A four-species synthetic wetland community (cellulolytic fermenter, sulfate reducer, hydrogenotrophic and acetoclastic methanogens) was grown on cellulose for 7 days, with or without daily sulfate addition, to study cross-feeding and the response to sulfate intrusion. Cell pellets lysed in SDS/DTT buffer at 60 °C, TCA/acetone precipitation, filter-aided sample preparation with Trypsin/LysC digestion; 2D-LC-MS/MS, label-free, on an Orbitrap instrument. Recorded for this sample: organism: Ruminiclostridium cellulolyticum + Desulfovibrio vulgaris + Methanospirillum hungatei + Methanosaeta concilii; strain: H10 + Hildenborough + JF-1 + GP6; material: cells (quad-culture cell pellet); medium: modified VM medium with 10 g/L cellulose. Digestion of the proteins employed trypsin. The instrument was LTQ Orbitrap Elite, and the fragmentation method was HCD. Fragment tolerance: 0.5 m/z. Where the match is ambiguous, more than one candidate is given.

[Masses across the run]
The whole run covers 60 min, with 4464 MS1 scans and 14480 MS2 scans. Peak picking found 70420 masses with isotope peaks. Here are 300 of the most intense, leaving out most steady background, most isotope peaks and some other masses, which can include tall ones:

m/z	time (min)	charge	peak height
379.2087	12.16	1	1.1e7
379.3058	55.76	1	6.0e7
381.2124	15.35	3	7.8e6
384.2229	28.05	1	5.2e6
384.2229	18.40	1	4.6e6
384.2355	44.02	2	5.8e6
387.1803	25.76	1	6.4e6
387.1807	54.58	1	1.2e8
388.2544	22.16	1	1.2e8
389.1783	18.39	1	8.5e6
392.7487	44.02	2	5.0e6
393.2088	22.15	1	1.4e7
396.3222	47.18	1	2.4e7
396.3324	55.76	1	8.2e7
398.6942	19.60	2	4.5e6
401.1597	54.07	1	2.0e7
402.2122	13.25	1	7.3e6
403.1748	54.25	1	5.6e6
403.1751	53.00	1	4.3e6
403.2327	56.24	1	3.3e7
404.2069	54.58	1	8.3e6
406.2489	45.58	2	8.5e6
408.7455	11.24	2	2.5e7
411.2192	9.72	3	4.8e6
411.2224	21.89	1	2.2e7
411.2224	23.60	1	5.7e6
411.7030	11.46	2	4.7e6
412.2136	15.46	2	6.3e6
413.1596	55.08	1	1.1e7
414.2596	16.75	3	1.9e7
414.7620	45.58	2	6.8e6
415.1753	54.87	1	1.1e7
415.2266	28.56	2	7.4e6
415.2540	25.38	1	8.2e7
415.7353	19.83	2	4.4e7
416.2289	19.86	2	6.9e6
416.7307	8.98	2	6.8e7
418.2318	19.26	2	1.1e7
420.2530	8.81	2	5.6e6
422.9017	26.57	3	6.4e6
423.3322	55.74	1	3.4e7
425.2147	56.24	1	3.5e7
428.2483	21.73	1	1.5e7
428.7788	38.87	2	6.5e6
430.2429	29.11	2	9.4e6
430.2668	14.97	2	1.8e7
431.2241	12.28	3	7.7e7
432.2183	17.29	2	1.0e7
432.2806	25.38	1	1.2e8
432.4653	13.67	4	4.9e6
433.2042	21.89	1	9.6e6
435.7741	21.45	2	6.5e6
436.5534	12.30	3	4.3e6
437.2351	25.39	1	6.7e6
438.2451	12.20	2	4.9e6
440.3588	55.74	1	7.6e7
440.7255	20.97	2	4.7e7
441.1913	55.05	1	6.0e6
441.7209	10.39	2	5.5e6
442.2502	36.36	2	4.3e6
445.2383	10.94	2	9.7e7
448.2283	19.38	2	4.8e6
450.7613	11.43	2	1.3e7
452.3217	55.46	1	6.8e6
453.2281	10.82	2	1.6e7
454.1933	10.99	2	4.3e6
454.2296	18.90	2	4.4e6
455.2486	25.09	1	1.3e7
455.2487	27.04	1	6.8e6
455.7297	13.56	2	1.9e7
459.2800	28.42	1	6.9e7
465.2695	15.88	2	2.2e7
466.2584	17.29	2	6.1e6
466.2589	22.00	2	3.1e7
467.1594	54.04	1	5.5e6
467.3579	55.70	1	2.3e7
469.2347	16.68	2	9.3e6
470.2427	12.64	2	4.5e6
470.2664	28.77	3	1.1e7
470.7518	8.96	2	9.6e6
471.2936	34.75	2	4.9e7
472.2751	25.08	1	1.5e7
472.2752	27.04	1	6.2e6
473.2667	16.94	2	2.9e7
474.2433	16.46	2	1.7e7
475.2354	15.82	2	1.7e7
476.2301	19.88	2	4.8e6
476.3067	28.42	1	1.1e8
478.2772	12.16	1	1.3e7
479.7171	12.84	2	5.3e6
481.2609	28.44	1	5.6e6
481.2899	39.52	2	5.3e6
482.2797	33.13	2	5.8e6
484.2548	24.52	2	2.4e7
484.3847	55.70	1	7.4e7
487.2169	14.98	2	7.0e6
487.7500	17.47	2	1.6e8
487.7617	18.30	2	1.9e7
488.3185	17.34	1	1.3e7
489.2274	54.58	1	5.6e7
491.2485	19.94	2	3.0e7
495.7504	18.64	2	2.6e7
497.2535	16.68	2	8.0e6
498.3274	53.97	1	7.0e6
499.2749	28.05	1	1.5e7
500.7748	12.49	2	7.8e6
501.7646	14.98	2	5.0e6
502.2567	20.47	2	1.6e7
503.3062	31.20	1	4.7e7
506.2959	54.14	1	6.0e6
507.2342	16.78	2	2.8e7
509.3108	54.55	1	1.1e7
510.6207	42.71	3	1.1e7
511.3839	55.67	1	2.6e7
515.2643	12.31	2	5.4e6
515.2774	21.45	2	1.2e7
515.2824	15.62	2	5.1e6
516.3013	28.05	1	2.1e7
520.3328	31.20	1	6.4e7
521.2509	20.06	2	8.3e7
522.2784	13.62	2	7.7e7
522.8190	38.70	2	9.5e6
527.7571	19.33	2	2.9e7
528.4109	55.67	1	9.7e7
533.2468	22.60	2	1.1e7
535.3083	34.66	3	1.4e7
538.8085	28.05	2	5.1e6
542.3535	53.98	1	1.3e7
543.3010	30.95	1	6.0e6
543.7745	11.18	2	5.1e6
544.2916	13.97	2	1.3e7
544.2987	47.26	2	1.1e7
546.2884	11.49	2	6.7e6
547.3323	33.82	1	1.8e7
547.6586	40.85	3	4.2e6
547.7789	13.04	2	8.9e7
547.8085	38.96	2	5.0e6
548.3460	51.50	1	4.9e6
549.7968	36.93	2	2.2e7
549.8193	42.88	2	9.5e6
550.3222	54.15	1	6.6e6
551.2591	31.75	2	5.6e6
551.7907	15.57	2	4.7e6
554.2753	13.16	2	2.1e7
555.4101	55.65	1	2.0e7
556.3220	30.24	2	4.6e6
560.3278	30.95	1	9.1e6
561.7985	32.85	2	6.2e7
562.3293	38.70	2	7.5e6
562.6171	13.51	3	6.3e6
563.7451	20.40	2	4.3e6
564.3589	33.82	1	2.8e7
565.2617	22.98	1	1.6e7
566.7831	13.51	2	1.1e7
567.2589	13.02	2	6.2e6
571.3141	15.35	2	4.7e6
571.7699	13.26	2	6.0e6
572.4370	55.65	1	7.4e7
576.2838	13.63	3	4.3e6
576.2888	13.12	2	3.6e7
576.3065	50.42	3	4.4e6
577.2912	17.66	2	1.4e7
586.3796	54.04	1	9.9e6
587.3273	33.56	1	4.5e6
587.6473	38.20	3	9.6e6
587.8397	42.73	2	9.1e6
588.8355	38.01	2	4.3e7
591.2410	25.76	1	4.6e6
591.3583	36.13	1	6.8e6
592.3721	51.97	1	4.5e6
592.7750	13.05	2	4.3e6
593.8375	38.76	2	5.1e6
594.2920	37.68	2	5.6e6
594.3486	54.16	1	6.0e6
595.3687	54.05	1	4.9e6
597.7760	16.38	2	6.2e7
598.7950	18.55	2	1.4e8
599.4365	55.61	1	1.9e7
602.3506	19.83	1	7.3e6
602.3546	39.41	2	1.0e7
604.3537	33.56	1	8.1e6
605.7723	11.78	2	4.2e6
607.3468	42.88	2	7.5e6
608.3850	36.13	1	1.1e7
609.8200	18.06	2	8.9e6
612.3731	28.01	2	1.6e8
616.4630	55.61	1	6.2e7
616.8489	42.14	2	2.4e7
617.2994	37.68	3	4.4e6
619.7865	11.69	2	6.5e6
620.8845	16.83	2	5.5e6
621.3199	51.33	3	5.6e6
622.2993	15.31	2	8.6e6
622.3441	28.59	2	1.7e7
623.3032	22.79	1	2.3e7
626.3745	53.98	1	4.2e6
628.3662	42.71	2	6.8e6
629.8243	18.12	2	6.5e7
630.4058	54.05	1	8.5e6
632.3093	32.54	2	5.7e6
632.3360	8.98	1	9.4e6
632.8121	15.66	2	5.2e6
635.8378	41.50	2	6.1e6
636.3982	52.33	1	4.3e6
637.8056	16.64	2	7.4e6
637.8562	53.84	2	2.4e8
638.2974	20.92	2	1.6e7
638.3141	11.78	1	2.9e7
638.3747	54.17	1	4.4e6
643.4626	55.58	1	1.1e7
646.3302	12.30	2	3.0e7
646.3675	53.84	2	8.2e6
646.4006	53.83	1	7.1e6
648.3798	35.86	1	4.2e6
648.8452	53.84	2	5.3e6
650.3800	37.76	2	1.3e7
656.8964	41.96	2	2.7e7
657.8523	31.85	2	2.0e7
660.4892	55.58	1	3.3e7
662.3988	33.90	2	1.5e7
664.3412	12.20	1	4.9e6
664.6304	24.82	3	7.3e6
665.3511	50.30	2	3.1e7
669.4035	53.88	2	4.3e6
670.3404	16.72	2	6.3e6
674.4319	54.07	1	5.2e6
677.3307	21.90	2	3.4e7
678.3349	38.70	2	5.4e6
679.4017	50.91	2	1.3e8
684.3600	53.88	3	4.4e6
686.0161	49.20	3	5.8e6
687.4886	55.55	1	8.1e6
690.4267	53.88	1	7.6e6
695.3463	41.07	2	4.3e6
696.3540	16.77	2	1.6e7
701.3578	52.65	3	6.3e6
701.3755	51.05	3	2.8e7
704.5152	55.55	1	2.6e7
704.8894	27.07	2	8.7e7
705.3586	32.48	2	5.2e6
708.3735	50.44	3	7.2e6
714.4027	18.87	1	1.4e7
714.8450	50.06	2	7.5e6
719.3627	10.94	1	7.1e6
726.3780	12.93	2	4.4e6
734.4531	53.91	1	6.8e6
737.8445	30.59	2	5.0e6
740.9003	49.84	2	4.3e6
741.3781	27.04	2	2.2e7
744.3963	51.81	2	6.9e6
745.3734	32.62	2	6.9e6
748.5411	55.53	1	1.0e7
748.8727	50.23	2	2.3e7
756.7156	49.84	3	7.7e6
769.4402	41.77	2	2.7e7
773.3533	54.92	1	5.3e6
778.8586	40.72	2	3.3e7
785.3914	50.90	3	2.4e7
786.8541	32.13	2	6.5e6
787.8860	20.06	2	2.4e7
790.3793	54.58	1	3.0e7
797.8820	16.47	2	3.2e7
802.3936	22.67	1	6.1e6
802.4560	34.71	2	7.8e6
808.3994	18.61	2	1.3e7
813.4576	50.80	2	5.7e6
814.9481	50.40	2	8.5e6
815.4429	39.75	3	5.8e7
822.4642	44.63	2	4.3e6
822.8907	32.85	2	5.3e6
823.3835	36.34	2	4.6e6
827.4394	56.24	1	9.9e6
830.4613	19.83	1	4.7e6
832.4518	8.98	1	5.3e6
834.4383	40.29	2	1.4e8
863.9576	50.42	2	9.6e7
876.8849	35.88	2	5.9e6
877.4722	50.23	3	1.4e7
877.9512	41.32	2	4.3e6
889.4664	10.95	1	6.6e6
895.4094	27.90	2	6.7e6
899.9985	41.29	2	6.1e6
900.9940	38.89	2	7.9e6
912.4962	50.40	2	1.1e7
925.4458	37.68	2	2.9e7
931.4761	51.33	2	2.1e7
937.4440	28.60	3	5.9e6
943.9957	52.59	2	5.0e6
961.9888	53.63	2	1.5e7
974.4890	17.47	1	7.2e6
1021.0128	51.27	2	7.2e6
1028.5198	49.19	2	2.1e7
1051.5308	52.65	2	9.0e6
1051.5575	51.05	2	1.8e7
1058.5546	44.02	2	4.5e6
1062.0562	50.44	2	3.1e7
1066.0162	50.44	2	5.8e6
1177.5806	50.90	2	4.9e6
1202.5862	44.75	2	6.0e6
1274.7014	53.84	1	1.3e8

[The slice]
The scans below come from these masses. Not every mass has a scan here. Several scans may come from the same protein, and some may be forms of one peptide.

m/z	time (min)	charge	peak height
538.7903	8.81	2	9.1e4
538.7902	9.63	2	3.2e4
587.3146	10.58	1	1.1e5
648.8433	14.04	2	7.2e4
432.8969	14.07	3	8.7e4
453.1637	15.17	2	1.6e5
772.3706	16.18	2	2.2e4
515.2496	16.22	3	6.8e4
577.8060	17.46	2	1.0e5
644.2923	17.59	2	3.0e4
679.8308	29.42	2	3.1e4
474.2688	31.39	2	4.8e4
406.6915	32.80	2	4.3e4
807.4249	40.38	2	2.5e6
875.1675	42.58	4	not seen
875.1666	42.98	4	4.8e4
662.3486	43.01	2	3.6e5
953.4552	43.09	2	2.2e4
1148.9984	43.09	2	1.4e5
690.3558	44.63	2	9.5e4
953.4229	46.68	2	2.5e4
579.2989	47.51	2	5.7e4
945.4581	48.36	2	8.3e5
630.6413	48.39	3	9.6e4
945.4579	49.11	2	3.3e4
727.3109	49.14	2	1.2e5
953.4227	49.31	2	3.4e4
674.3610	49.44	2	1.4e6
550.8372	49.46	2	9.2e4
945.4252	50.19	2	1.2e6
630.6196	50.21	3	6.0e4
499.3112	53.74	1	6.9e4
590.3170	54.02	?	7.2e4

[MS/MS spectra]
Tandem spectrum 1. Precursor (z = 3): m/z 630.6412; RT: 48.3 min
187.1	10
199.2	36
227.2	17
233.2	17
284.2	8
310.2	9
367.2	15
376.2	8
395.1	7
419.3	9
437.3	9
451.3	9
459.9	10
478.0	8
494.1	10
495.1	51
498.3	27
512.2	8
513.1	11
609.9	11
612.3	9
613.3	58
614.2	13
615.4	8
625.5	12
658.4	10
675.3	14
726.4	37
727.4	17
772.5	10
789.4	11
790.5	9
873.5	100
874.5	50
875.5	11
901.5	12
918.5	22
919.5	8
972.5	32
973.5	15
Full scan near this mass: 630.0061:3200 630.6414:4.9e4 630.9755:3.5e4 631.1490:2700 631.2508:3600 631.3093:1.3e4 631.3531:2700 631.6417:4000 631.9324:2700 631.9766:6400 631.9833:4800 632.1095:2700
Interpreted peaks:
y2: 310.2
y3: 367.2
y4: 498.3
y5: 613.3
y6: 726.4
y7: 873.5
y7(2+): 437.3
y8: 972.5
b2: 227.2
b3: 284.2
b6: 675.3
b7: 789.4
b7(2+): 395.1
b8: 918.5
b8(2+): 459.9
y8-18(2+): 478.0
b6-17: 658.4
b7-17: 772.5
b8-17: 901.5
a2: 199.2
y5 iso1: 614.2
y6 iso1: 727.4
y7 iso1: 874.5
b8 iso1: 919.5
y8 iso1: 973.5
Rank 1: IIGYNNNEVFIDMGYK 99%
Source protein: 4-hydroxy-3-methylbut-2-enyl diphosphate reductase (ispH, B8I2T6)

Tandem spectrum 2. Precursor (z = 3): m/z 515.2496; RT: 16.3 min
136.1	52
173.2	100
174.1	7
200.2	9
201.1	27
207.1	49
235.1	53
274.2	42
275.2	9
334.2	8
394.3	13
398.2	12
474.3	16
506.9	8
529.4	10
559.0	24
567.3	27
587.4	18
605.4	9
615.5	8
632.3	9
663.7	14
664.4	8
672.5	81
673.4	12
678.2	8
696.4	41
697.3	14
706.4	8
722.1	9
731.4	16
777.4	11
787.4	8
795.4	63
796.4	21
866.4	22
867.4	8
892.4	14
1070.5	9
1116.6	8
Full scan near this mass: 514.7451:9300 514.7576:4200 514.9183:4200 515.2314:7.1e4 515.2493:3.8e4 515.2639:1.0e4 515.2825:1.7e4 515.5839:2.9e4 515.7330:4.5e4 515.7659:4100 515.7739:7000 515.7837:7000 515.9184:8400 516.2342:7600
Interpreted peaks:
y2: 274.2
y5: 605.4
y6: 706.4
y7: 777.4
y8: 892.4
y10: 1116.6
y10(2+): 559.0
y11(2+): 615.5
y12(2+): 672.5
y13(2+): 722.1
b2: 201.1
y5-18: 587.4
a2: 173.2
Rank 1: TVNLSHDATTDDVR 99%
Source protein: Vitamin B12-dependent ribonucleotide reductase (Ccel_2401, B8I5J5)

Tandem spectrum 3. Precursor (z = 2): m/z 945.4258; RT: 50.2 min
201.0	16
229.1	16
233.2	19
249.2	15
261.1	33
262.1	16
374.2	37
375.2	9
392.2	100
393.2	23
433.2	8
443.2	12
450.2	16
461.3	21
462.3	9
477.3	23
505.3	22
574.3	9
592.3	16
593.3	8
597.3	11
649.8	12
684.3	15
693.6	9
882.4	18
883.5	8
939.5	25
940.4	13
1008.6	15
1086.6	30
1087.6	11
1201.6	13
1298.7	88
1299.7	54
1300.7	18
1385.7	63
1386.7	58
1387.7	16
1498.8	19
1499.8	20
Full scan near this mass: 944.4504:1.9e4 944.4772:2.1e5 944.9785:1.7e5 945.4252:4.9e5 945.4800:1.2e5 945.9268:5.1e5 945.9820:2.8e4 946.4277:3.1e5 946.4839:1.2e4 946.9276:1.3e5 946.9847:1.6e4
Interpreted peaks:
y2: 262.1
y3: 393.2
y4: 450.2
y5: 597.3
y6: 684.3
y8: 882.4
y9: 939.5
y10: 1086.6
y11: 1201.6
y12: 1298.7
y12(2+): 649.8
y13: 1385.7
y13(2+): 693.6
y14: 1498.8
b2: 229.1
b3: 392.2
b4: 505.3
b5: 592.3
b9: 1008.6
y4-17: 433.2
y9-18(2+): 461.3
b3-18: 374.2
b5-18: 574.3
a2: 201.0
a4: 477.3
b5 iso1: 593.3
y8 iso1: 883.5
y9 iso1: 940.4
y12 iso1: 1299.7
y13 iso1: 1386.7
y14 iso1: 1499.8
Rank 1: MPYISPDFGPTSFGMDK 99%
Source protein: Porin (DVU_0799, Q72DY0, Nitratidesulfovibrio vulgaris)

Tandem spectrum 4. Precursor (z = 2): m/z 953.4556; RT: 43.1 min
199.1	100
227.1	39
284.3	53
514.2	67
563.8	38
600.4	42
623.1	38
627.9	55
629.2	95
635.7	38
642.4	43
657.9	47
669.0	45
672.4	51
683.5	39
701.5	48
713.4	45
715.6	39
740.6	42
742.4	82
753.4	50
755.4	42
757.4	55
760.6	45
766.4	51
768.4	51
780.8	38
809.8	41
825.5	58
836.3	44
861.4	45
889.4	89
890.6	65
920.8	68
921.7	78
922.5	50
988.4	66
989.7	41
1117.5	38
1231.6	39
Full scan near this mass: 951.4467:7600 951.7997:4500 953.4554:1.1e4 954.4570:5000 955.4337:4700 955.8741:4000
Compared with scan 1, the neutral mass is about 15.99 Da heavier. The peaks in common include scan 1's b2 and b3. Moved by the same mass: that scan's y4 to 514.2, y5 to 629.2, y6 to 742.4, y7 to 889.4, y8 to 988.4.
Interpreted peaks:
y4: 514.2
y5: 629.2
y6: 742.4
y7: 889.4
y8: 988.4
y9: 1117.5
y10: 1231.6
b2: 227.1
b3: 284.3
a2: 199.1
y7 iso1: 890.6
Rank 1: IIGYNNNEVFIDM(+15.99)GYK 99%
Source protein: 4-hydroxy-3-methylbut-2-enyl diphosphate reductase (ispH, B8I2T6)

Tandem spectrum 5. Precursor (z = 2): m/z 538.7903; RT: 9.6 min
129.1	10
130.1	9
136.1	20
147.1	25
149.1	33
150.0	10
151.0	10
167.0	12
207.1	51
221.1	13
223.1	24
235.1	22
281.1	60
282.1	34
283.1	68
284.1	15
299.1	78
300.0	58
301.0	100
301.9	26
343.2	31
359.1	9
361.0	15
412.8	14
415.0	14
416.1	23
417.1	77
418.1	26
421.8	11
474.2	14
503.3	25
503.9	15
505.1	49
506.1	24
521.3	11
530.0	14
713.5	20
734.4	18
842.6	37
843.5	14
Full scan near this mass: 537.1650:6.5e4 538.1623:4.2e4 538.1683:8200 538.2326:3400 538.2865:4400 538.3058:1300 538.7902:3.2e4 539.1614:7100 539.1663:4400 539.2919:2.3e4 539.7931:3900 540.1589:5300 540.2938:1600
Interpreted peaks:
y1: 147.1
y3: 343.2
y6: 713.5
y7: 842.6
y7(2+): 421.8
y8(2+): 503.3
b2: 235.1
b6: 734.4
y1-18: 129.1
a2: 207.1
p-18(2+): 530.0
Y immonium: 136.1
y7 iso1: 843.5
Rank 1: AYENKQPVK 99%
Source protein: 4-hydroxy-3-methylbut-2-enyl diphosphate reductase (ispH, B8I2T6)

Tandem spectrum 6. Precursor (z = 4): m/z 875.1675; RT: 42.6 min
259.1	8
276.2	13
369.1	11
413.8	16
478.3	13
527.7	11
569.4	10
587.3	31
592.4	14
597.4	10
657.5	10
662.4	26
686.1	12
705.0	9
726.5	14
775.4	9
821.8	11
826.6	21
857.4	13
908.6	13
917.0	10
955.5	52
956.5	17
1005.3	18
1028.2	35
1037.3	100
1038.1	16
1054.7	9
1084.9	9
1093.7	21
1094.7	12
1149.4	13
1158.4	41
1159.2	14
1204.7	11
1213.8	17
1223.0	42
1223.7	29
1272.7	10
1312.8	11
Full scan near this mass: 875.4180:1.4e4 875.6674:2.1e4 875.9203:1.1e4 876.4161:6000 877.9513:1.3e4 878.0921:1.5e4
Interpreted peaks:
y2: 276.2
y6: 662.4
y7: 775.4
y19(2+): 1093.7
y20(2+): 1158.4
y21(2+): 1223.0
b5: 587.3
b8: 826.6
b8(2+): 413.8
b9: 955.5
b9(2+): 478.3
b10: 1054.7
b11(2+): 592.4
b24(3+): 908.6
y2-17: 259.1
y18-18(2+): 1028.2
b5-18: 569.4
b3-18 or b7-18(2+): 369.1
y18(2+) or b28(3+): 1037.3
b9 iso1: 956.5
Rank 1: KEESIPAAEVEELPNEHVEEM(+15.99)TNTIGESIKE 90%
Source protein: 4-hydroxy-3-methylbut-2-enyl diphosphate reductase (ispH, B8I2T6)

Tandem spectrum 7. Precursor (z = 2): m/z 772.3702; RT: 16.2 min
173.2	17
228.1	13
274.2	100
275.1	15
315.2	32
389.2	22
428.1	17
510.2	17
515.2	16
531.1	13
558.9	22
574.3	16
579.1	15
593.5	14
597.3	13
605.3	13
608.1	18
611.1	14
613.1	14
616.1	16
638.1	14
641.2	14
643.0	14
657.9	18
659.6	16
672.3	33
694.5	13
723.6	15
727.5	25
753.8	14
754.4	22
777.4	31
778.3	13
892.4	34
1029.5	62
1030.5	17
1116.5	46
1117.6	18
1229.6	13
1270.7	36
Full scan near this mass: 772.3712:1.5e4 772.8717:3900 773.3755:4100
Same neutral mass as scan 2, in a different charge state and at about the same time. The peaks in common include that scan's y2, y5, y7, y8, y10, y10(2+) and y12(2+).
Interpreted peaks:
y2: 274.2
y3: 389.2
y5: 605.3
y7: 777.4
y8: 892.4
y9: 1029.5
y10: 1116.5
y10(2+): 558.9
y11: 1229.6
y12(2+): 672.3
b3: 315.2
b4: 428.1
b5: 515.2
b12: 1270.7
a2: 173.2
y7 iso1: 778.3
y9 iso1: 1030.5
y10 iso1: 1117.6
Rank 1: TVNLSHDATTDDVR 99%
Source protein: Vitamin B12-dependent ribonucleotide reductase (Ccel_2401, B8I5J5)

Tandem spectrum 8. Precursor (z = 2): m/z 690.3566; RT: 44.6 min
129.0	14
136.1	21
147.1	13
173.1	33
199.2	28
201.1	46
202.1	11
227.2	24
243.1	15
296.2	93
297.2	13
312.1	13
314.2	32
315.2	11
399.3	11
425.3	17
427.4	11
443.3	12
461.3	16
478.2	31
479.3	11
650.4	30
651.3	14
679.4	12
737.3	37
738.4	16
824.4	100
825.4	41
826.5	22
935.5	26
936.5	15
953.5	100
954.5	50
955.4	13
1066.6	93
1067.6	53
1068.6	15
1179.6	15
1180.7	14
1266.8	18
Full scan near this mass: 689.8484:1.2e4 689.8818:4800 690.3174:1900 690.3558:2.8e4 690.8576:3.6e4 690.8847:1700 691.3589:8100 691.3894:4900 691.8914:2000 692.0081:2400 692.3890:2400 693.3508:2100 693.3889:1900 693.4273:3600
Interpreted peaks:
y1: 147.1
y3: 478.2
y5: 650.4
y6: 737.3
y7: 824.4
y8: 953.5
y9: 1066.6
y10: 1179.6
y11: 1266.8
b2: 201.1
b3: 314.2
b4: 427.4
y1-18: 129.0
y2-17: 243.1
y3-17: 461.3
y8-18: 935.5
b3-18: 296.2
a2: 173.1
a4: 399.3
y3 iso1: 479.3
y5 iso1: 651.3
y6 iso1: 738.4
y7 iso1: 825.4
y8-18 iso1: 936.5
y8 iso1: 954.5
y9 iso1: 1067.6
y10 iso1: 1180.7
Rank 1: LSILESSGDW(+31.99)LK 90%
Source protein: NLP/P60 protein (Ccel_2128, B8I439)

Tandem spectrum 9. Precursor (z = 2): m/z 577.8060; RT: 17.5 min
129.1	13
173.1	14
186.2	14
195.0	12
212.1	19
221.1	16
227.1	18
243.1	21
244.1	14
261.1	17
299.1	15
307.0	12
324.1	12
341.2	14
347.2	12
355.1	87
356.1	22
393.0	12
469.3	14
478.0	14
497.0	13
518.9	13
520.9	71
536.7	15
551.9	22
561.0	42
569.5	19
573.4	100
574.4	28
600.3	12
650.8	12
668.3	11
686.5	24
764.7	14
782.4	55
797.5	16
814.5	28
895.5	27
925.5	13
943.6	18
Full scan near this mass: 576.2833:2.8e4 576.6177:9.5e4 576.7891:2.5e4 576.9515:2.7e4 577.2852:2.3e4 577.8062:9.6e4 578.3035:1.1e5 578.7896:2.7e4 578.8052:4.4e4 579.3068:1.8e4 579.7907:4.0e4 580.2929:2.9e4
Interpreted peaks:
y3: 347.2
y5: 573.4
y6: 686.5
y7: 814.5
y8: 943.6
y9(2+): 520.9
b2: 212.1
b3: 341.2
b4: 469.3
y1-18: 129.1
y7-17: 797.5
y8-18: 925.5
b2-17: 195.0
b3-17: 324.1
y5 iso1: 574.4
Rank 1: NPEQIPETVK 99%
Source protein: tRNA-2-methylthio-N(6)-dimethylallyladenosine synthase (miaB, B8I2Q7)

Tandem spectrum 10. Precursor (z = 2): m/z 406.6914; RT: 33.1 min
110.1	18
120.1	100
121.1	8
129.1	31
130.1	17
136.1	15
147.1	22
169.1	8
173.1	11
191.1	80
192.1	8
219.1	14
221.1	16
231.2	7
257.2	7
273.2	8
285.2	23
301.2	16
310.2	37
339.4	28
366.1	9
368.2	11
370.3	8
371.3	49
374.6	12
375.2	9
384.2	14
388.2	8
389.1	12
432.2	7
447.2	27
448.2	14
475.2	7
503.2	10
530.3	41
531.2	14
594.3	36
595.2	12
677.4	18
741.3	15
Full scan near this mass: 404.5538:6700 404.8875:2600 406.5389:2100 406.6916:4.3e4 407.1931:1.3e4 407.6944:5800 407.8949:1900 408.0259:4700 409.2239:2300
Interpreted peaks: no assignments
Rank 1: no confident match

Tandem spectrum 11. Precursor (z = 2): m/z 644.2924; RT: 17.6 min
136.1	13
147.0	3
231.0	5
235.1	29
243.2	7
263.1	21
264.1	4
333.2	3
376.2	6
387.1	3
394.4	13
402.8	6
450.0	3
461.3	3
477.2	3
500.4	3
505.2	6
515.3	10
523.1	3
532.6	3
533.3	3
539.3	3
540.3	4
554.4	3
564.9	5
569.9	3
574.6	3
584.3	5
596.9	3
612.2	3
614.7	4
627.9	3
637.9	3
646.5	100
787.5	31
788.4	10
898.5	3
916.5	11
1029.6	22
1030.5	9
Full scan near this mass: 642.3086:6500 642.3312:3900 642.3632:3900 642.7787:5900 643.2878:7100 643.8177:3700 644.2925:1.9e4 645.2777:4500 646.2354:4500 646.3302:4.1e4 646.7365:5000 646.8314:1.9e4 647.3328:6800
Interpreted peaks: no assignments
Rank 1: none found

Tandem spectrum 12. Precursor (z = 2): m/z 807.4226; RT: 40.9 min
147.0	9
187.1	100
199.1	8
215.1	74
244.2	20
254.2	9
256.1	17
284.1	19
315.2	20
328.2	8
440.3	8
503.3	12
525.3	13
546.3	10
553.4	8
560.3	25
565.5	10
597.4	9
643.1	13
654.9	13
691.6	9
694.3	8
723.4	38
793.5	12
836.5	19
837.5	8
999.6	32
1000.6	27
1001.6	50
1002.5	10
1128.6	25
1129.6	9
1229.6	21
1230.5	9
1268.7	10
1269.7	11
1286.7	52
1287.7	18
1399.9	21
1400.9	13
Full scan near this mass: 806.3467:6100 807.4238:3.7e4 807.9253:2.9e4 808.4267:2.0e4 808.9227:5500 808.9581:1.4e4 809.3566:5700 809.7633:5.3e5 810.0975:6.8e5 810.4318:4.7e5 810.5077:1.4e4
Interpreted peaks:
y1: 147.0
y2: 244.2
y5: 503.3
y6: 560.3
y7: 723.4
y8: 836.5
y9: 999.6
y10: 1128.6
y11: 1229.6
y12: 1286.7
y13: 1399.9
b2: 215.1
b3: 328.2
b12: 1269.7
y12-18: 1268.7
y13-18(2+): 691.6
b6-18: 597.4
a2: 187.1
y8 iso1: 837.5
y10 iso1: 1129.6
y11 iso1: 1230.5
y12 iso1: 1287.7
y13 iso1: 1400.9
Rank 1: TLLGTEYLYGGTTPK 99%
Source protein: NLP/P60 protein (Ccel_2128, B8I439)

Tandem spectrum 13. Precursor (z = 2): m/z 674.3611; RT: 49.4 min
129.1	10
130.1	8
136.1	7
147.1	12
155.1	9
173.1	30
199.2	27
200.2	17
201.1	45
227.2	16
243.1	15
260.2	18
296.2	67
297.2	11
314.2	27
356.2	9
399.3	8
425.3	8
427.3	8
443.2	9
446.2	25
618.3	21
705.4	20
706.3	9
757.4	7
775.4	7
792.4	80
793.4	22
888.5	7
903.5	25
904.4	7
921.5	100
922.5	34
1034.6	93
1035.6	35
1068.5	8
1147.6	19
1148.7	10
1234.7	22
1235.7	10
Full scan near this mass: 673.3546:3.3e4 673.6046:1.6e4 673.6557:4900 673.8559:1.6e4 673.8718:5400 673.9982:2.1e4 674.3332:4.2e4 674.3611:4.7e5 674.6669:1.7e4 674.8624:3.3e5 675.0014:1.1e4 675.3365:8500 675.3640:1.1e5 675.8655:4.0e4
Relative to scan 8, the neutral mass is about 31.99 Da lighter. The peaks in common include that scan's b2, b3, b4 and y1. Shifted by that mass: scan 8's y3 to 446.2, y5 to 618.3, y6 to 705.4, y7 to 792.4, y8 to 921.5.
Interpreted peaks:
y1: 147.1
y2: 260.2
y3: 446.2
y5: 618.3
y6: 705.4
y7: 792.4
y8: 921.5
y9: 1034.6
y10: 1147.6
y11: 1234.7
b2: 201.1
b3: 314.2
b4: 427.3
y1-18: 129.1
y2-17: 243.1
y7-17: 775.4
y8-18: 903.5
b3-18: 296.2
a2: 173.1
a4: 399.3
y6 iso1: 706.3
y7 iso1: 793.4
y8 iso1: 922.5
y9 iso1: 1035.6
y10 iso1: 1148.7
y11 iso1: 1235.7
Rank 1: LSILESSGDWLK 99%
Source protein: NLP/P60 protein (Ccel_2128, B8I439)

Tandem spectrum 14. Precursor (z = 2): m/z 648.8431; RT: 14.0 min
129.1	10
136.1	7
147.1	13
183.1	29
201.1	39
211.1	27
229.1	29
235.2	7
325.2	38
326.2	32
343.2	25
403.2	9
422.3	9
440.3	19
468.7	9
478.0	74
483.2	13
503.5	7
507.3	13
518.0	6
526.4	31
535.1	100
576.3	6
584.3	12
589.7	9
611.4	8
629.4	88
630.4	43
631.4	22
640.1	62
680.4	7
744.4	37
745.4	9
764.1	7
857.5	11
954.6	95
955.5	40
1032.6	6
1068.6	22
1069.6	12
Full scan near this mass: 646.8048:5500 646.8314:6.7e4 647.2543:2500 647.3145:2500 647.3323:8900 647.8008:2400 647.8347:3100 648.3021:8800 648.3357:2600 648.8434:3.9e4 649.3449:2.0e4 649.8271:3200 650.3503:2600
Interpreted peaks:
y1: 147.1
y4: 403.2
y6: 629.4
y7: 744.4
y8: 857.5
y9: 954.6
y9(2+): 478.0
y10: 1068.6
y10(2+): 535.1
y11(2+): 584.3
b2: 229.1
b3: 343.2
b4: 440.3
y1-18: 129.1
y6-18: 611.4
b2-18: 211.1
b3-18: 325.2
b4-18: 422.3
a2: 201.1
p-18(2+): 640.1
y6 iso1: 630.4
y7 iso1: 745.4
y9 iso1: 955.5
y10 iso1: 1069.6
Rank 1: EVNPIDPEGAKK 99%
Source protein: 4-hydroxy-3-methylbut-2-enyl diphosphate reductase (ispH, B8I2T6)

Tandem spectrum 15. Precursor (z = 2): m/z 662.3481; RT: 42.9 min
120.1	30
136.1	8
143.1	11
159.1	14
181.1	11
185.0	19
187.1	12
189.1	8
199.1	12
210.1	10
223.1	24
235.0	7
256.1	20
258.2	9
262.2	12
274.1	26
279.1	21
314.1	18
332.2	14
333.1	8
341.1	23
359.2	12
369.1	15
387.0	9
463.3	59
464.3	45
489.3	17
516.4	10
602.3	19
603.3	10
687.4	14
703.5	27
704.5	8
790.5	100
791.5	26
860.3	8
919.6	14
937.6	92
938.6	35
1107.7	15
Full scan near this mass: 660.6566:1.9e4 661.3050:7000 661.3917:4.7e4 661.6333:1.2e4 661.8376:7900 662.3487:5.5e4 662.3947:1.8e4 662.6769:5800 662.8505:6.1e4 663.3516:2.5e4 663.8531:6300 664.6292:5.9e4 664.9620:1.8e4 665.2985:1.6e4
Interpreted peaks:
y2: 262.2
y4: 489.3
y5: 602.3
y6: 703.5
y7: 790.5
y8: 937.6
y10: 1107.7
b3: 274.1
y8-18: 919.6
b2-18: 199.1
b3-18: 256.1
b4-18: 369.1
b5-18: 516.4
a2: 189.1
a4: 359.2
F immonium: 120.1
y6 iso1: 704.5
y7 iso1: 791.5
y8 iso1: 938.6
Rank 1: ESGLFSTLNISR 99%
Source protein: Extracellular solute-binding protein family 1 (Ccel_2115, B8I427)

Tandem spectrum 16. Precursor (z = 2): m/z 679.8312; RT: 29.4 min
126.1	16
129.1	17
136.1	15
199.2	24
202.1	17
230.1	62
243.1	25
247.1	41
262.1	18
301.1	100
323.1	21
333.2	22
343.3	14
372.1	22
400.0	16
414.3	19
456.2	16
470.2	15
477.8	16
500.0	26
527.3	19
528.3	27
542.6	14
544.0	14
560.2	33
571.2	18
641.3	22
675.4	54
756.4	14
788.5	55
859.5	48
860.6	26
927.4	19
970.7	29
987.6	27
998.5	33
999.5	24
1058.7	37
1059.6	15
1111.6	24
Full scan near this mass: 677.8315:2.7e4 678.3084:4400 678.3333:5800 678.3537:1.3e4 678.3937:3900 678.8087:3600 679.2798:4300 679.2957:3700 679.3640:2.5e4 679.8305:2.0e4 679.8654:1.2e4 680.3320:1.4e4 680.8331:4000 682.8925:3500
Interpreted peaks:
y2: 262.1
y3: 333.2
y5: 560.2
y6: 675.4
y7: 788.5
y8: 859.5
y9: 987.6
y10: 1058.7
b2: 230.1
b3: 301.1
b4: 372.1
b6: 571.2
y1-18: 129.1
y11-18: 1111.6
a2: 202.1
a10: 998.5
y8 iso1: 860.6
y10 iso1: 1059.6
Rank 1: NDAAQAIDNLADK 99%
Source protein: Uncharacterized protein (Ccel_2264, B8I4U9)

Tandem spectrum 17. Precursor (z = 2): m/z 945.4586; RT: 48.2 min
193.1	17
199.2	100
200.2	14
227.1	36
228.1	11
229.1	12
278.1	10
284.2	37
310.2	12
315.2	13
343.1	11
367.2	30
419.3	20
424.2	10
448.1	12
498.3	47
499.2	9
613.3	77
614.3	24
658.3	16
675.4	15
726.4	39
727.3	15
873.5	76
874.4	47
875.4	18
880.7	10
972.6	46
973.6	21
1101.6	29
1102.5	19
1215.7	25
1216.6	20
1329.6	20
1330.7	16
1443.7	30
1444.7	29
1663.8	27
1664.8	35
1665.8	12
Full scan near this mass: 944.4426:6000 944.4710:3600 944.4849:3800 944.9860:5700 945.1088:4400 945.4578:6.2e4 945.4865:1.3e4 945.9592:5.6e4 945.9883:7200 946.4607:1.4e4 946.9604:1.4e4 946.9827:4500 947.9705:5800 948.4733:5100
The same neutral mass as scan 1, in a different charge state and at about the same time. Shared peaks include scan 1's b6, y2, y3, y4, y5, y6, y7 and y8.
Interpreted peaks:
y2: 310.2
y3: 367.2
y4: 498.3
y5: 613.3
y6: 726.4
y7: 873.5
y8: 972.6
y9: 1101.6
y10: 1215.7
y11: 1329.6
y12: 1443.7
y14: 1663.8
b2: 227.1
b3: 284.2
b6: 675.4
b6-17: 658.3
a2: 199.2
a4: 419.3
y4 iso1: 499.2
y5 iso1: 614.3
y6 iso1: 727.3
y7 iso1: 874.4
y8 iso1: 973.6
y9 iso1: 1102.5
y10 iso1: 1216.6
y11 iso1: 1330.7
y12 iso1: 1444.7
y14 iso1: 1664.8
Rank 1: IIGYNNNEVFIDMGYK 99%
Source protein: 4-hydroxy-3-methylbut-2-enyl diphosphate reductase (ispH, B8I2T6)

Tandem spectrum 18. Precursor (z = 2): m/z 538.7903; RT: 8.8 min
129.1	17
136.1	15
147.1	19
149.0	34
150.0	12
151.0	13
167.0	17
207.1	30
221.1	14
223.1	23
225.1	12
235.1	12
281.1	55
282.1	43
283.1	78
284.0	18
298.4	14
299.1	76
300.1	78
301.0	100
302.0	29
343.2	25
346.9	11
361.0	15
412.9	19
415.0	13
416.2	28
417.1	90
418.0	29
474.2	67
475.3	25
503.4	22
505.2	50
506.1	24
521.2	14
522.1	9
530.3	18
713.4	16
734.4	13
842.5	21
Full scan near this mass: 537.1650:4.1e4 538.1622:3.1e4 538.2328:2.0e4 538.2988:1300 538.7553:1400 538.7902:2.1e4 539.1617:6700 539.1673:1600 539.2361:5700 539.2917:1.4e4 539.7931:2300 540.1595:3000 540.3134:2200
Same precursor as scan 5. Shared peaks include that scan's b2, b6, y1, y3, y6, y7 and y8(2+).
Interpreted peaks:
y1: 147.1
y3: 343.2
y5(2+): 300.1
y6: 713.4
y7: 842.5
y8(2+): 503.4
b2: 235.1
b6: 734.4
y1-18: 129.1
a2: 207.1
Y immonium: 136.1
Rank 1: AYENKQPVK 99%
Source protein: 4-hydroxy-3-methylbut-2-enyl diphosphate reductase (ispH, B8I2T6)

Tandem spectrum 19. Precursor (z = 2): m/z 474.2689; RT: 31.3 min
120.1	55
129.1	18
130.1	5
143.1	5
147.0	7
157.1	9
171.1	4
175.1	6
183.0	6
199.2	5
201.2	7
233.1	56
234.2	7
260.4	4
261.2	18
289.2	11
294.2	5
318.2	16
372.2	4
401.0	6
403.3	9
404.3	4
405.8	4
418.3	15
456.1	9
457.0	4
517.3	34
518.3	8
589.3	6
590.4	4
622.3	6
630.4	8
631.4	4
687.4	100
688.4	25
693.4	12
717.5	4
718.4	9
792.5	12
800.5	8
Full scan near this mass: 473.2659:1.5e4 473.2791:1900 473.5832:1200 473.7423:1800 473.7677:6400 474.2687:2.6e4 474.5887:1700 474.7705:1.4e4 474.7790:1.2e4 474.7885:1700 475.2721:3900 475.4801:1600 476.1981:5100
Interpreted peaks:
y1: 175.1
y3: 289.2
y4: 418.3
y5: 517.3
y6: 630.4
y7: 687.4
y8: 800.5
y8(2+): 401.0
b2: 261.2
b3: 318.2
y1-18: 157.1
a2: 233.1
a4: 403.3
y5 iso1: 518.3
y7 iso1: 688.4
Rank 1: FLGIVEGGR 99%
Source protein: Uncharacterized protein (MCON_0755, F4BXX8, Methanothrix soehngenii)

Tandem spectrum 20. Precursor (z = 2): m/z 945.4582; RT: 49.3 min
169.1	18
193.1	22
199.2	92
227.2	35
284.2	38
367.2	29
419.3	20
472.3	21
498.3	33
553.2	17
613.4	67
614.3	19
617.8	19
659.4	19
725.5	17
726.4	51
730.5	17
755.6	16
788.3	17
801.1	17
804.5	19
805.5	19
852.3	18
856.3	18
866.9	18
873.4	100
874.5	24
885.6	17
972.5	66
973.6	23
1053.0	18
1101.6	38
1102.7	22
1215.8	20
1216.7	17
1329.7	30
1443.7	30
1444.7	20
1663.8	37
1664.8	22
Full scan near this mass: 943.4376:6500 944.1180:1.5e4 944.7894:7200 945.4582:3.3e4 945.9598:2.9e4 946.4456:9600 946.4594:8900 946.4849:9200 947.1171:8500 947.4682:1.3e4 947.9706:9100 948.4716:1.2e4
Same neutral mass as scan 1, in a different charge state. Recurring here: that scan's b2, b3, y3, y4, y5, y6, y7 and y8.
Interpreted peaks:
y3: 367.2
y4: 498.3
y5: 613.4
y6: 726.4
y7: 873.4
y8: 972.5
y9: 1101.6
y10: 1215.8
y11: 1329.7
y12: 1443.7
y14: 1663.8
b2: 227.2
b3: 284.2
a2: 199.2
a4: 419.3
y5 iso1: 614.3
y7 iso1: 874.5
y8 iso1: 973.6
y9 iso1: 1102.7
y10 iso1: 1216.7
y12 iso1: 1444.7
y14 iso1: 1664.8
Rank 1: IIGYNNNEVFIDMGYK 99%
Source protein: 4-hydroxy-3-methylbut-2-enyl diphosphate reductase (ispH, B8I2T6)

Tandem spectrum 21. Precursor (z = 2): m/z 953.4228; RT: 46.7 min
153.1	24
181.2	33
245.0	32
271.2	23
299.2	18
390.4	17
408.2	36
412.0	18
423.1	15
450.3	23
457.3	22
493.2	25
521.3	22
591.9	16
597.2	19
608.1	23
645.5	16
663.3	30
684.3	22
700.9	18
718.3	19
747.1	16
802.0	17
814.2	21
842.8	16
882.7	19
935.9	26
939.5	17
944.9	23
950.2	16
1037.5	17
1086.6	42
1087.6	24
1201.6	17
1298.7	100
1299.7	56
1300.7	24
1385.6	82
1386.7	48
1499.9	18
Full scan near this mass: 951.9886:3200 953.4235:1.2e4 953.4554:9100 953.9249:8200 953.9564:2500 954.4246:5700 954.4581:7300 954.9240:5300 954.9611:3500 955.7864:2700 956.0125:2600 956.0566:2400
Against scan 3, this peptide measures about 15.99 Da heavier. Shared peaks include scan 3's y5, y6, y8, y9, y10, y11, y12 and y13. Shifted by that mass: scan 3's b2 to 245.0, b3 to 408.2, b4 to 521.3, b5 to 608.1.
Interpreted peaks:
y4: 450.3
y5: 597.2
y6: 684.3
y8: 882.7
y9: 939.5
y10: 1086.6
y11: 1201.6
y12: 1298.7
y13: 1385.6
b2: 245.0
b3: 408.2
b4: 521.3
b5: 608.1
b3-18: 390.4
a4: 493.2
y10 iso1: 1087.6
y12 iso1: 1299.7
y13 iso1: 1386.7
Rank 1: M(+15.99)PYISPDFGPTSFGMDK 99%
Source protein: Porin (DVU_0799, Q72DY0, Nitratidesulfovibrio vulgaris)

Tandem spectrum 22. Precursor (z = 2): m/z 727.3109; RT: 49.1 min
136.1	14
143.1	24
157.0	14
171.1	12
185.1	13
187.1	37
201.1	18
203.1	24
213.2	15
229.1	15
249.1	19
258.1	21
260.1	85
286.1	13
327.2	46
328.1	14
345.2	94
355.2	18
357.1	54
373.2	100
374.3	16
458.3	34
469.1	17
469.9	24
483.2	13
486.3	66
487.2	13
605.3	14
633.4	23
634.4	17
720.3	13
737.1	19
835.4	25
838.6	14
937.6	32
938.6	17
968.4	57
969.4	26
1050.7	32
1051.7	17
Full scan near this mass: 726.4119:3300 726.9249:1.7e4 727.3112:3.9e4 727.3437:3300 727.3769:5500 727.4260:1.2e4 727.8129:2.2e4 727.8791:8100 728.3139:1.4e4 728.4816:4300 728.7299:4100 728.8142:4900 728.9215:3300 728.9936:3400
Interpreted peaks:
y2: 249.1
y4: 483.2
y8: 968.4
b2: 203.1
b3: 260.1
b4: 373.2
b5: 486.3
b2-18: 185.1
b4-18: 355.2
a4: 345.2
a5: 458.3
b4 iso1: 374.3
b5 iso1: 487.2
y8 iso1: 969.4
Rank 1: SDGIIPMQEFSDD 99%
Source protein: 4-hydroxy-3-methylbut-2-enyl diphosphate reductase (ispH, B8I2T6)

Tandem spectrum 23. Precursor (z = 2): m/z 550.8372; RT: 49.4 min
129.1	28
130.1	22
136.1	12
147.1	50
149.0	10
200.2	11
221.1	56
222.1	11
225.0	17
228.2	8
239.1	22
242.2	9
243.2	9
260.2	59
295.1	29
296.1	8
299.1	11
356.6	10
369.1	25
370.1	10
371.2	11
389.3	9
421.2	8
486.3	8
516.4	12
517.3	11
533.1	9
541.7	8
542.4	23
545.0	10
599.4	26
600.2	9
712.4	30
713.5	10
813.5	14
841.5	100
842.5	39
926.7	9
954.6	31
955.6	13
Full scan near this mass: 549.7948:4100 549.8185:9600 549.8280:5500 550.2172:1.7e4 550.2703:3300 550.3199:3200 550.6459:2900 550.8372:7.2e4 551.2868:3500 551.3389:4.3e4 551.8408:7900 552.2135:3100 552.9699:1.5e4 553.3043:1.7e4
Interpreted peaks:
y1: 147.1
y3: 389.3
b2: 243.2
b6: 712.4
b8: 954.6
y1-18: 129.1
y3-18: 371.2
y7-17: 841.5
b2-18: 225.0
p-18(2+): 541.7
b6 iso1: 713.5
y7-17 iso1: 842.5
b8 iso1: 955.6
Rank 1: KNIVKELEK 65%
Source protein: L-aspartate oxidase (Ccel_3479, B8I2A4), if the peptide is right

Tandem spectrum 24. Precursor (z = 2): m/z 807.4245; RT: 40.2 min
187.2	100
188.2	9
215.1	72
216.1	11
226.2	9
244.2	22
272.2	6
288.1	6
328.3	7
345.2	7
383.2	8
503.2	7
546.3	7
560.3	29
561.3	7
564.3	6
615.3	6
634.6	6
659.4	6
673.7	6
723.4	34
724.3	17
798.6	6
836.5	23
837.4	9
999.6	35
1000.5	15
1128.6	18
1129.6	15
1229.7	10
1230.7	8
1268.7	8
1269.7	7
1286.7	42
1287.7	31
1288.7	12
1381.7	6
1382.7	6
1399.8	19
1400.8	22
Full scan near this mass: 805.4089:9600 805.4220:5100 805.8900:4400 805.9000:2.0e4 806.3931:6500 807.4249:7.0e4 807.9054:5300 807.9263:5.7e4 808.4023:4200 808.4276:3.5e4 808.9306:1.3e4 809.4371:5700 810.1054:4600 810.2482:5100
Same precursor as scan 12. Shared peaks include scan 12's y6, y7, y8, y9, y10, y11, y12 and y13.
Interpreted peaks:
y2: 244.2
y3: 345.2
y5: 503.2
y6: 560.3
y7: 723.4
y8: 836.5
y9: 999.6
y10: 1128.6
y11: 1229.7
y12: 1286.7
y13: 1399.8
b2: 215.1
b3: 328.3
y2-18: 226.2
y12-18: 1268.7
y13-18: 1381.7
y13-17: 1382.7
a2: 187.2
p-18(2+): 798.6
y6 iso1: 561.3
y7 iso1: 724.3
y8 iso1: 837.4
y9 iso1: 1000.5
y10 iso1: 1129.6
y11 iso1: 1230.7
y12 iso1: 1287.7
Rank 1: TLLGTEYLYGGTTPK 99%
Source protein: NLP/P60 protein (Ccel_2128, B8I439)

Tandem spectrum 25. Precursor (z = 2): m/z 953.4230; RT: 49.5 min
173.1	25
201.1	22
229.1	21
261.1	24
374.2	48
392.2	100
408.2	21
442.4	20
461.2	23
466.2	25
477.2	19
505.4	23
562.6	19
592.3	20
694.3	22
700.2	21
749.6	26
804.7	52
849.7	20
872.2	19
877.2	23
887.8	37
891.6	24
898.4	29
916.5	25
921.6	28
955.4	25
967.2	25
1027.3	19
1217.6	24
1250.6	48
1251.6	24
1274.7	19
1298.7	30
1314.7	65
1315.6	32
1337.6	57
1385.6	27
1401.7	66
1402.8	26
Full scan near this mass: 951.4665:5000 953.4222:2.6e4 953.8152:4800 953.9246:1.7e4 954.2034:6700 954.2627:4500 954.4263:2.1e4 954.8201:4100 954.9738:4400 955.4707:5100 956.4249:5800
Compared with scan 3, this peptide measures about 15.99 Da heavier. Shared peaks include scan 3's b2, b3, b4 and b5. Shifted by that mass: that scan's y4 to 466.2, y6 to 700.2, y8 to 898.4, y9 to 955.4, y11 to 1217.6.
Interpreted peaks:
y4: 466.2
y6: 700.2
y8: 898.4
y9: 955.4
y11: 1217.6
y12: 1314.7
y13: 1401.7
y16(2+): 887.8
b2: 229.1
b3: 392.2
b4: 505.4
b5: 592.3
b7: 804.7
b3-18: 374.2
a2: 201.1
a4: 477.2
y12 iso1: 1315.6
y13 iso1: 1402.8
Rank 1: MPYISPDFGPTSFGM(+15.99)DK 99%
Source protein: Porin (DVU_0799, Q72DY0, Nitratidesulfovibrio vulgaris)

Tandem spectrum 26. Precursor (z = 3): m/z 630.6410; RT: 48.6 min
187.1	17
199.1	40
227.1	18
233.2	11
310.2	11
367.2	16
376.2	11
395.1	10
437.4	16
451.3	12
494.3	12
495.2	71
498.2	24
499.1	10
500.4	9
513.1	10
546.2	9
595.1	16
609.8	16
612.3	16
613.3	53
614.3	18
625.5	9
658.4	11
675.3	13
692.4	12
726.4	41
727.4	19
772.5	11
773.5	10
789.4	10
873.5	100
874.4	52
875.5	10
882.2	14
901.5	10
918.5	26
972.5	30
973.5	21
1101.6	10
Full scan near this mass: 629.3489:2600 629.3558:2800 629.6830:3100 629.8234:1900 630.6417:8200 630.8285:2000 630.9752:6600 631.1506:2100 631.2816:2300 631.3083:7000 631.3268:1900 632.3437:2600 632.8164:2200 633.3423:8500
The same precursor as scan 1 and at about the same time. Recurring here: scan 1's y2, y3, y4, y5, y6, y7, y7(2+) and y8.
Interpreted peaks:
y2: 310.2
y3: 367.2
y4: 498.2
y5: 613.3
y6: 726.4
y7: 873.5
y7(2+): 437.4
y8: 972.5
y9: 1101.6
b2: 227.1
b6: 675.3
b7: 789.4
b8: 918.5
b6-17: 658.4
b7-17: 772.5
b8-17: 901.5
b9-18(2+): 500.4
a2: 199.1
y4 iso1: 499.1
y5 iso1: 614.3
y6 iso1: 727.4
y7 iso1: 874.4
y8 iso1: 973.5
Rank 1: IIGYNNNEVFIDMGYK 99%
Source protein: 4-hydroxy-3-methylbut-2-enyl diphosphate reductase (ispH, B8I2T6)

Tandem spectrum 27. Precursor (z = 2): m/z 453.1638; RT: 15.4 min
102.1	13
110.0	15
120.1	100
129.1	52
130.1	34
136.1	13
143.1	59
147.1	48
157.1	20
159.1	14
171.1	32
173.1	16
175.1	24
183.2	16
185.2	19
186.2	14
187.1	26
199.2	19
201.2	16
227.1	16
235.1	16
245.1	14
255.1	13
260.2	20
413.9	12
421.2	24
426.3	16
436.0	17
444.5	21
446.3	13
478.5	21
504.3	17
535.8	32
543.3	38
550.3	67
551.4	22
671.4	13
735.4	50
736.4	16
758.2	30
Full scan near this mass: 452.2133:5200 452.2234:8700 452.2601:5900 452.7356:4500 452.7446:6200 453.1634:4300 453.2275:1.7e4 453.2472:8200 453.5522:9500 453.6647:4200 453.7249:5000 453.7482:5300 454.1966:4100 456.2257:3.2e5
Interpreted peaks: no assignments
Rank 1: none found

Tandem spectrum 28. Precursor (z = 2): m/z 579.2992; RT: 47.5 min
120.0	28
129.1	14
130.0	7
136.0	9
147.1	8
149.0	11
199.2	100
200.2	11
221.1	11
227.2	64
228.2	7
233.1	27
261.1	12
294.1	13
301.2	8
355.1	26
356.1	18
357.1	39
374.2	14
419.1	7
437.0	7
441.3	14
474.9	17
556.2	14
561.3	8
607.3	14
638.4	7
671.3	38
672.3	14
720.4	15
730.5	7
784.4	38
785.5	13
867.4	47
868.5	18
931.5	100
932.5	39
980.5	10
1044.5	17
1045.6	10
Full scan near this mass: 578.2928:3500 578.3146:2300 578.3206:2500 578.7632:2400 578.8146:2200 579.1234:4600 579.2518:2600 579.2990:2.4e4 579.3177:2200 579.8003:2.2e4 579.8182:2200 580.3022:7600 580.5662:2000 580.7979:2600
Interpreted peaks:
y1: 147.1
y2: 294.1
y3: 441.3
y4: 556.2
y5: 671.3
y6: 784.4
y7: 931.5
y8: 1044.5
b2: 227.2
b3: 374.2
y1-18: 129.1
a2: 199.2
F immonium: 120.0
y5 iso1: 672.3
y6 iso1: 785.5
y7 iso1: 932.5
y8 iso1: 1045.6
Rank 1: ILFIDDFM(+15.99)K 99%
Source protein: Purine operon repressor, PurR (Ccel_3095, B8I061)

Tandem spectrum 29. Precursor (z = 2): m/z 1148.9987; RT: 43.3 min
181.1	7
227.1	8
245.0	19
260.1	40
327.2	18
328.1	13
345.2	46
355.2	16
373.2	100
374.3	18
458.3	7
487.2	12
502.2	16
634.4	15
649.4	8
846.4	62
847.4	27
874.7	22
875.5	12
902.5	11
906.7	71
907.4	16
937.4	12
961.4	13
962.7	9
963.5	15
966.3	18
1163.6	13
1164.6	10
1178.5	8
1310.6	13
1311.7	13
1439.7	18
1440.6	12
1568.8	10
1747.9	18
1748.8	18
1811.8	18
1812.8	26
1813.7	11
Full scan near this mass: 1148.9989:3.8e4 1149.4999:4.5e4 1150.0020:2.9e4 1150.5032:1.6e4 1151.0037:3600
Interpreted peaks:
y4: 487.2
y5: 634.4
y7: 846.4
y8: 961.4
y10: 1163.6
y11: 1310.6
y12: 1439.7
y15: 1811.8
y15(2+): 906.7
b3: 260.1
b4-18: 355.2
a4: 345.2
a5: 458.3
b4 or y3: 373.2
y7 iso1: 847.4
y10 iso1: 1164.6
y12 iso1: 1440.6
Rank 1: SDGIIPM(+15.99)QEFSDDPDFNPEK 99%
Source protein: 4-hydroxy-3-methylbut-2-enyl diphosphate reductase (ispH, B8I2T6)

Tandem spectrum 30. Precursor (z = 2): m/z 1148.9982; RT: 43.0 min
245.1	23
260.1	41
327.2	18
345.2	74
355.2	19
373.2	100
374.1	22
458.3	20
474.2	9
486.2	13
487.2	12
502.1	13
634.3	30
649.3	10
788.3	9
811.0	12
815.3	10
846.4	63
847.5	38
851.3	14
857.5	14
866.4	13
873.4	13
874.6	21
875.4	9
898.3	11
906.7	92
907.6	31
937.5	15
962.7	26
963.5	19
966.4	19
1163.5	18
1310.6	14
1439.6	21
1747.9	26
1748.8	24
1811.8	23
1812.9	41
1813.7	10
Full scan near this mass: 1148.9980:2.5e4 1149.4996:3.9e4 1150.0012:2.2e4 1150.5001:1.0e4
Same precursor as scan 29 and at about the same time. The peaks in common include that scan's b3, y5, y7, y10, y11, y12, y15 and y15(2+).
Interpreted peaks:
y5: 634.3
y7: 846.4
y10: 1163.5
y11: 1310.6
y12: 1439.6
y15: 1811.8
y15(2+): 906.7
b3: 260.1
b5: 486.2
a4: 345.2
a5: 458.3
b4-18 or y3-18: 355.2
b4 or y3: 373.2
y7 iso1: 847.5
Rank 1: SDGIIPM(+15.99)QEFSDDPDFNPEK 99%
Source protein: 4-hydroxy-3-methylbut-2-enyl diphosphate reductase (ispH, B8I2T6)

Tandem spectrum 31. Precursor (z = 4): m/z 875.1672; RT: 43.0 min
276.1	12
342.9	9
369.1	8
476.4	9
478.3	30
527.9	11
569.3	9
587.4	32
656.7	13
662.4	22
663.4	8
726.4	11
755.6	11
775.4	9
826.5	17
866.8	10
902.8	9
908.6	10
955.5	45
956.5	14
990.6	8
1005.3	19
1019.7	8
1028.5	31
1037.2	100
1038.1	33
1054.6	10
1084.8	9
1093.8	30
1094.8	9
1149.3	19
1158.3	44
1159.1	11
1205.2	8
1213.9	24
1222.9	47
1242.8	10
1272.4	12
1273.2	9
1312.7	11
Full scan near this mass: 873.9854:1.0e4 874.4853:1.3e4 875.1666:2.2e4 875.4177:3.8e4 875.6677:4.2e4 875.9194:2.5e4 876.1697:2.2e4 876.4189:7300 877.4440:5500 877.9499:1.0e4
Same precursor as scan 6 and at about the same time. The peaks in common include scan 6's b10, b24(3+), y2, y6, y7, y19(2+), y20(2+) and y21(2+).
Interpreted peaks:
y2: 276.1
y4: 476.4
y6: 662.4
y7: 775.4
y9: 990.6
y18(2+): 1037.2
y19(2+): 1093.8
y20(2+): 1158.3
y21(2+): 1222.9
y22(2+): 1272.4
b5: 587.4
b6(2+): 342.9
b7: 755.6
b8: 826.5
b9: 955.5
b9(2+): 478.3
b10: 1054.6
b10(2+): 527.9
b12: 1312.7
b12(2+): 656.7
b24(3+): 908.6
y19-18(2+): 1084.8
y20-18(2+): 1149.3
b5-18: 569.3
y6 iso1: 663.4
b9 iso1: 956.5
Rank 1: KEESIPAAEVEELPNEHVEEM(+15.99)TNTIGESIKE 99%
Source protein: 4-hydroxy-3-methylbut-2-enyl diphosphate reductase (ispH, B8I2T6)

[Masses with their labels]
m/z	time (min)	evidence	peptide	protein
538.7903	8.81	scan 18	AYENKQPVK	ispH
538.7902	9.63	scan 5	AYENKQPVK	ispH
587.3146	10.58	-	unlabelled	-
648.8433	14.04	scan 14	EVNPIDPEGAKK	ispH
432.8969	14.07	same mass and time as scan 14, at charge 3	EVNPIDPEGAKK	ispH
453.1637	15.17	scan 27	unlabelled	-
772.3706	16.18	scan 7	TVNLSHDATTDDVR	Vitamin B12-dependent ribonucleotide reductase (B8I5J5)
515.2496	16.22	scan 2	TVNLSHDATTDDVR	Vitamin B12-dependent ribonucleotide reductase (B8I5J5)
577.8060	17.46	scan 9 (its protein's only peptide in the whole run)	NPEQIPETVK	miaB (rests on one peptide)
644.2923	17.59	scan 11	unlabelled	-
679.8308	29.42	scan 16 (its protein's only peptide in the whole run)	NDAAQAIDNLADK	Uncharacterized protein (B8I4U9) (rests on one peptide)
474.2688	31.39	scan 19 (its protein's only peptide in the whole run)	FLGIVEGGR	Uncharacterized protein (F4BXX8) (rests on one peptide)
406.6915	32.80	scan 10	unlabelled	-
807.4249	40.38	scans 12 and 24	TLLGTEYLYGGTTPK	NLP/P60 protein (B8I439)
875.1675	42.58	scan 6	KEESIPAAEVEELPNEHVEEM(+15.99)TNTIGESIKE	ispH
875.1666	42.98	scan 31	KEESIPAAEVEELPNEHVEEM(+15.99)TNTIGESIKE	ispH
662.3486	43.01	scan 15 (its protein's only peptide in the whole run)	ESGLFSTLNISR	Extracellular solute-binding protein family 1 (B8I427) (rests on one peptide)
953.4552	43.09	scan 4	IIGYNNNEVFIDM(+15.99)GYK	ispH
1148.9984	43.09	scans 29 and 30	SDGIIPM(+15.99)QEFSDDPDFNPEK	ispH
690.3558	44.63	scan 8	LSILESSGDW(+31.99)LK	NLP/P60 protein (B8I439)
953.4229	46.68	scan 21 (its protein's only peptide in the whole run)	M(+15.99)PYISPDFGPTSFGMDK	Porin (Q72DY0) (rests on one peptide)
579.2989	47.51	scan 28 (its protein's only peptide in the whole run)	ILFIDDFM(+15.99)K	Purine operon repressor, PurR (B8I061) (rests on one peptide)
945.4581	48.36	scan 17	IIGYNNNEVFIDMGYK	ispH
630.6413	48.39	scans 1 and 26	IIGYNNNEVFIDMGYK	ispH
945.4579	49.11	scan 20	IIGYNNNEVFIDMGYK	ispH
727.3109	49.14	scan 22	SDGIIPMQEFSDD	ispH
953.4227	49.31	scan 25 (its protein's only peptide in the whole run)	MPYISPDFGPTSFGM(+15.99)DK	Porin (Q72DY0) (rests on one peptide)
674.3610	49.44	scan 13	LSILESSGDWLK	NLP/P60 protein (B8I439)
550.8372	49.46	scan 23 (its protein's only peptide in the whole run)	KNIVKELEK (uncertain)	L-aspartate oxidase (B8I2A4), if the peptide is right (rests on one peptide)
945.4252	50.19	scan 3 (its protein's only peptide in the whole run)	MPYISPDFGPTSFGMDK	Porin (Q72DY0) (rests on one peptide)
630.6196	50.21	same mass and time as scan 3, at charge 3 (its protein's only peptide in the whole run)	MPYISPDFGPTSFGMDK	Porin (Q72DY0) (rests on one peptide)
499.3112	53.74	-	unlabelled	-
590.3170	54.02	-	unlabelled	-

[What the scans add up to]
- Scans 1, 4, 5, 6, 14, 17, 18, 20, 22, 26, 29, 30 and 31: 6 peptides of 4-hydroxy-3-methylbut-2-enyl diphosphate reductase (ispH, B8I2T6). These scans cover residues 309-344, 385-393 and 631-672 of its 672 residues.
- Scans 8, 12, 13 and 24: 2 peptides of NLP/P60 protein (Ccel_2128, B8I439). These scans cover residues 62-73 and 120-134 of its 235 residues.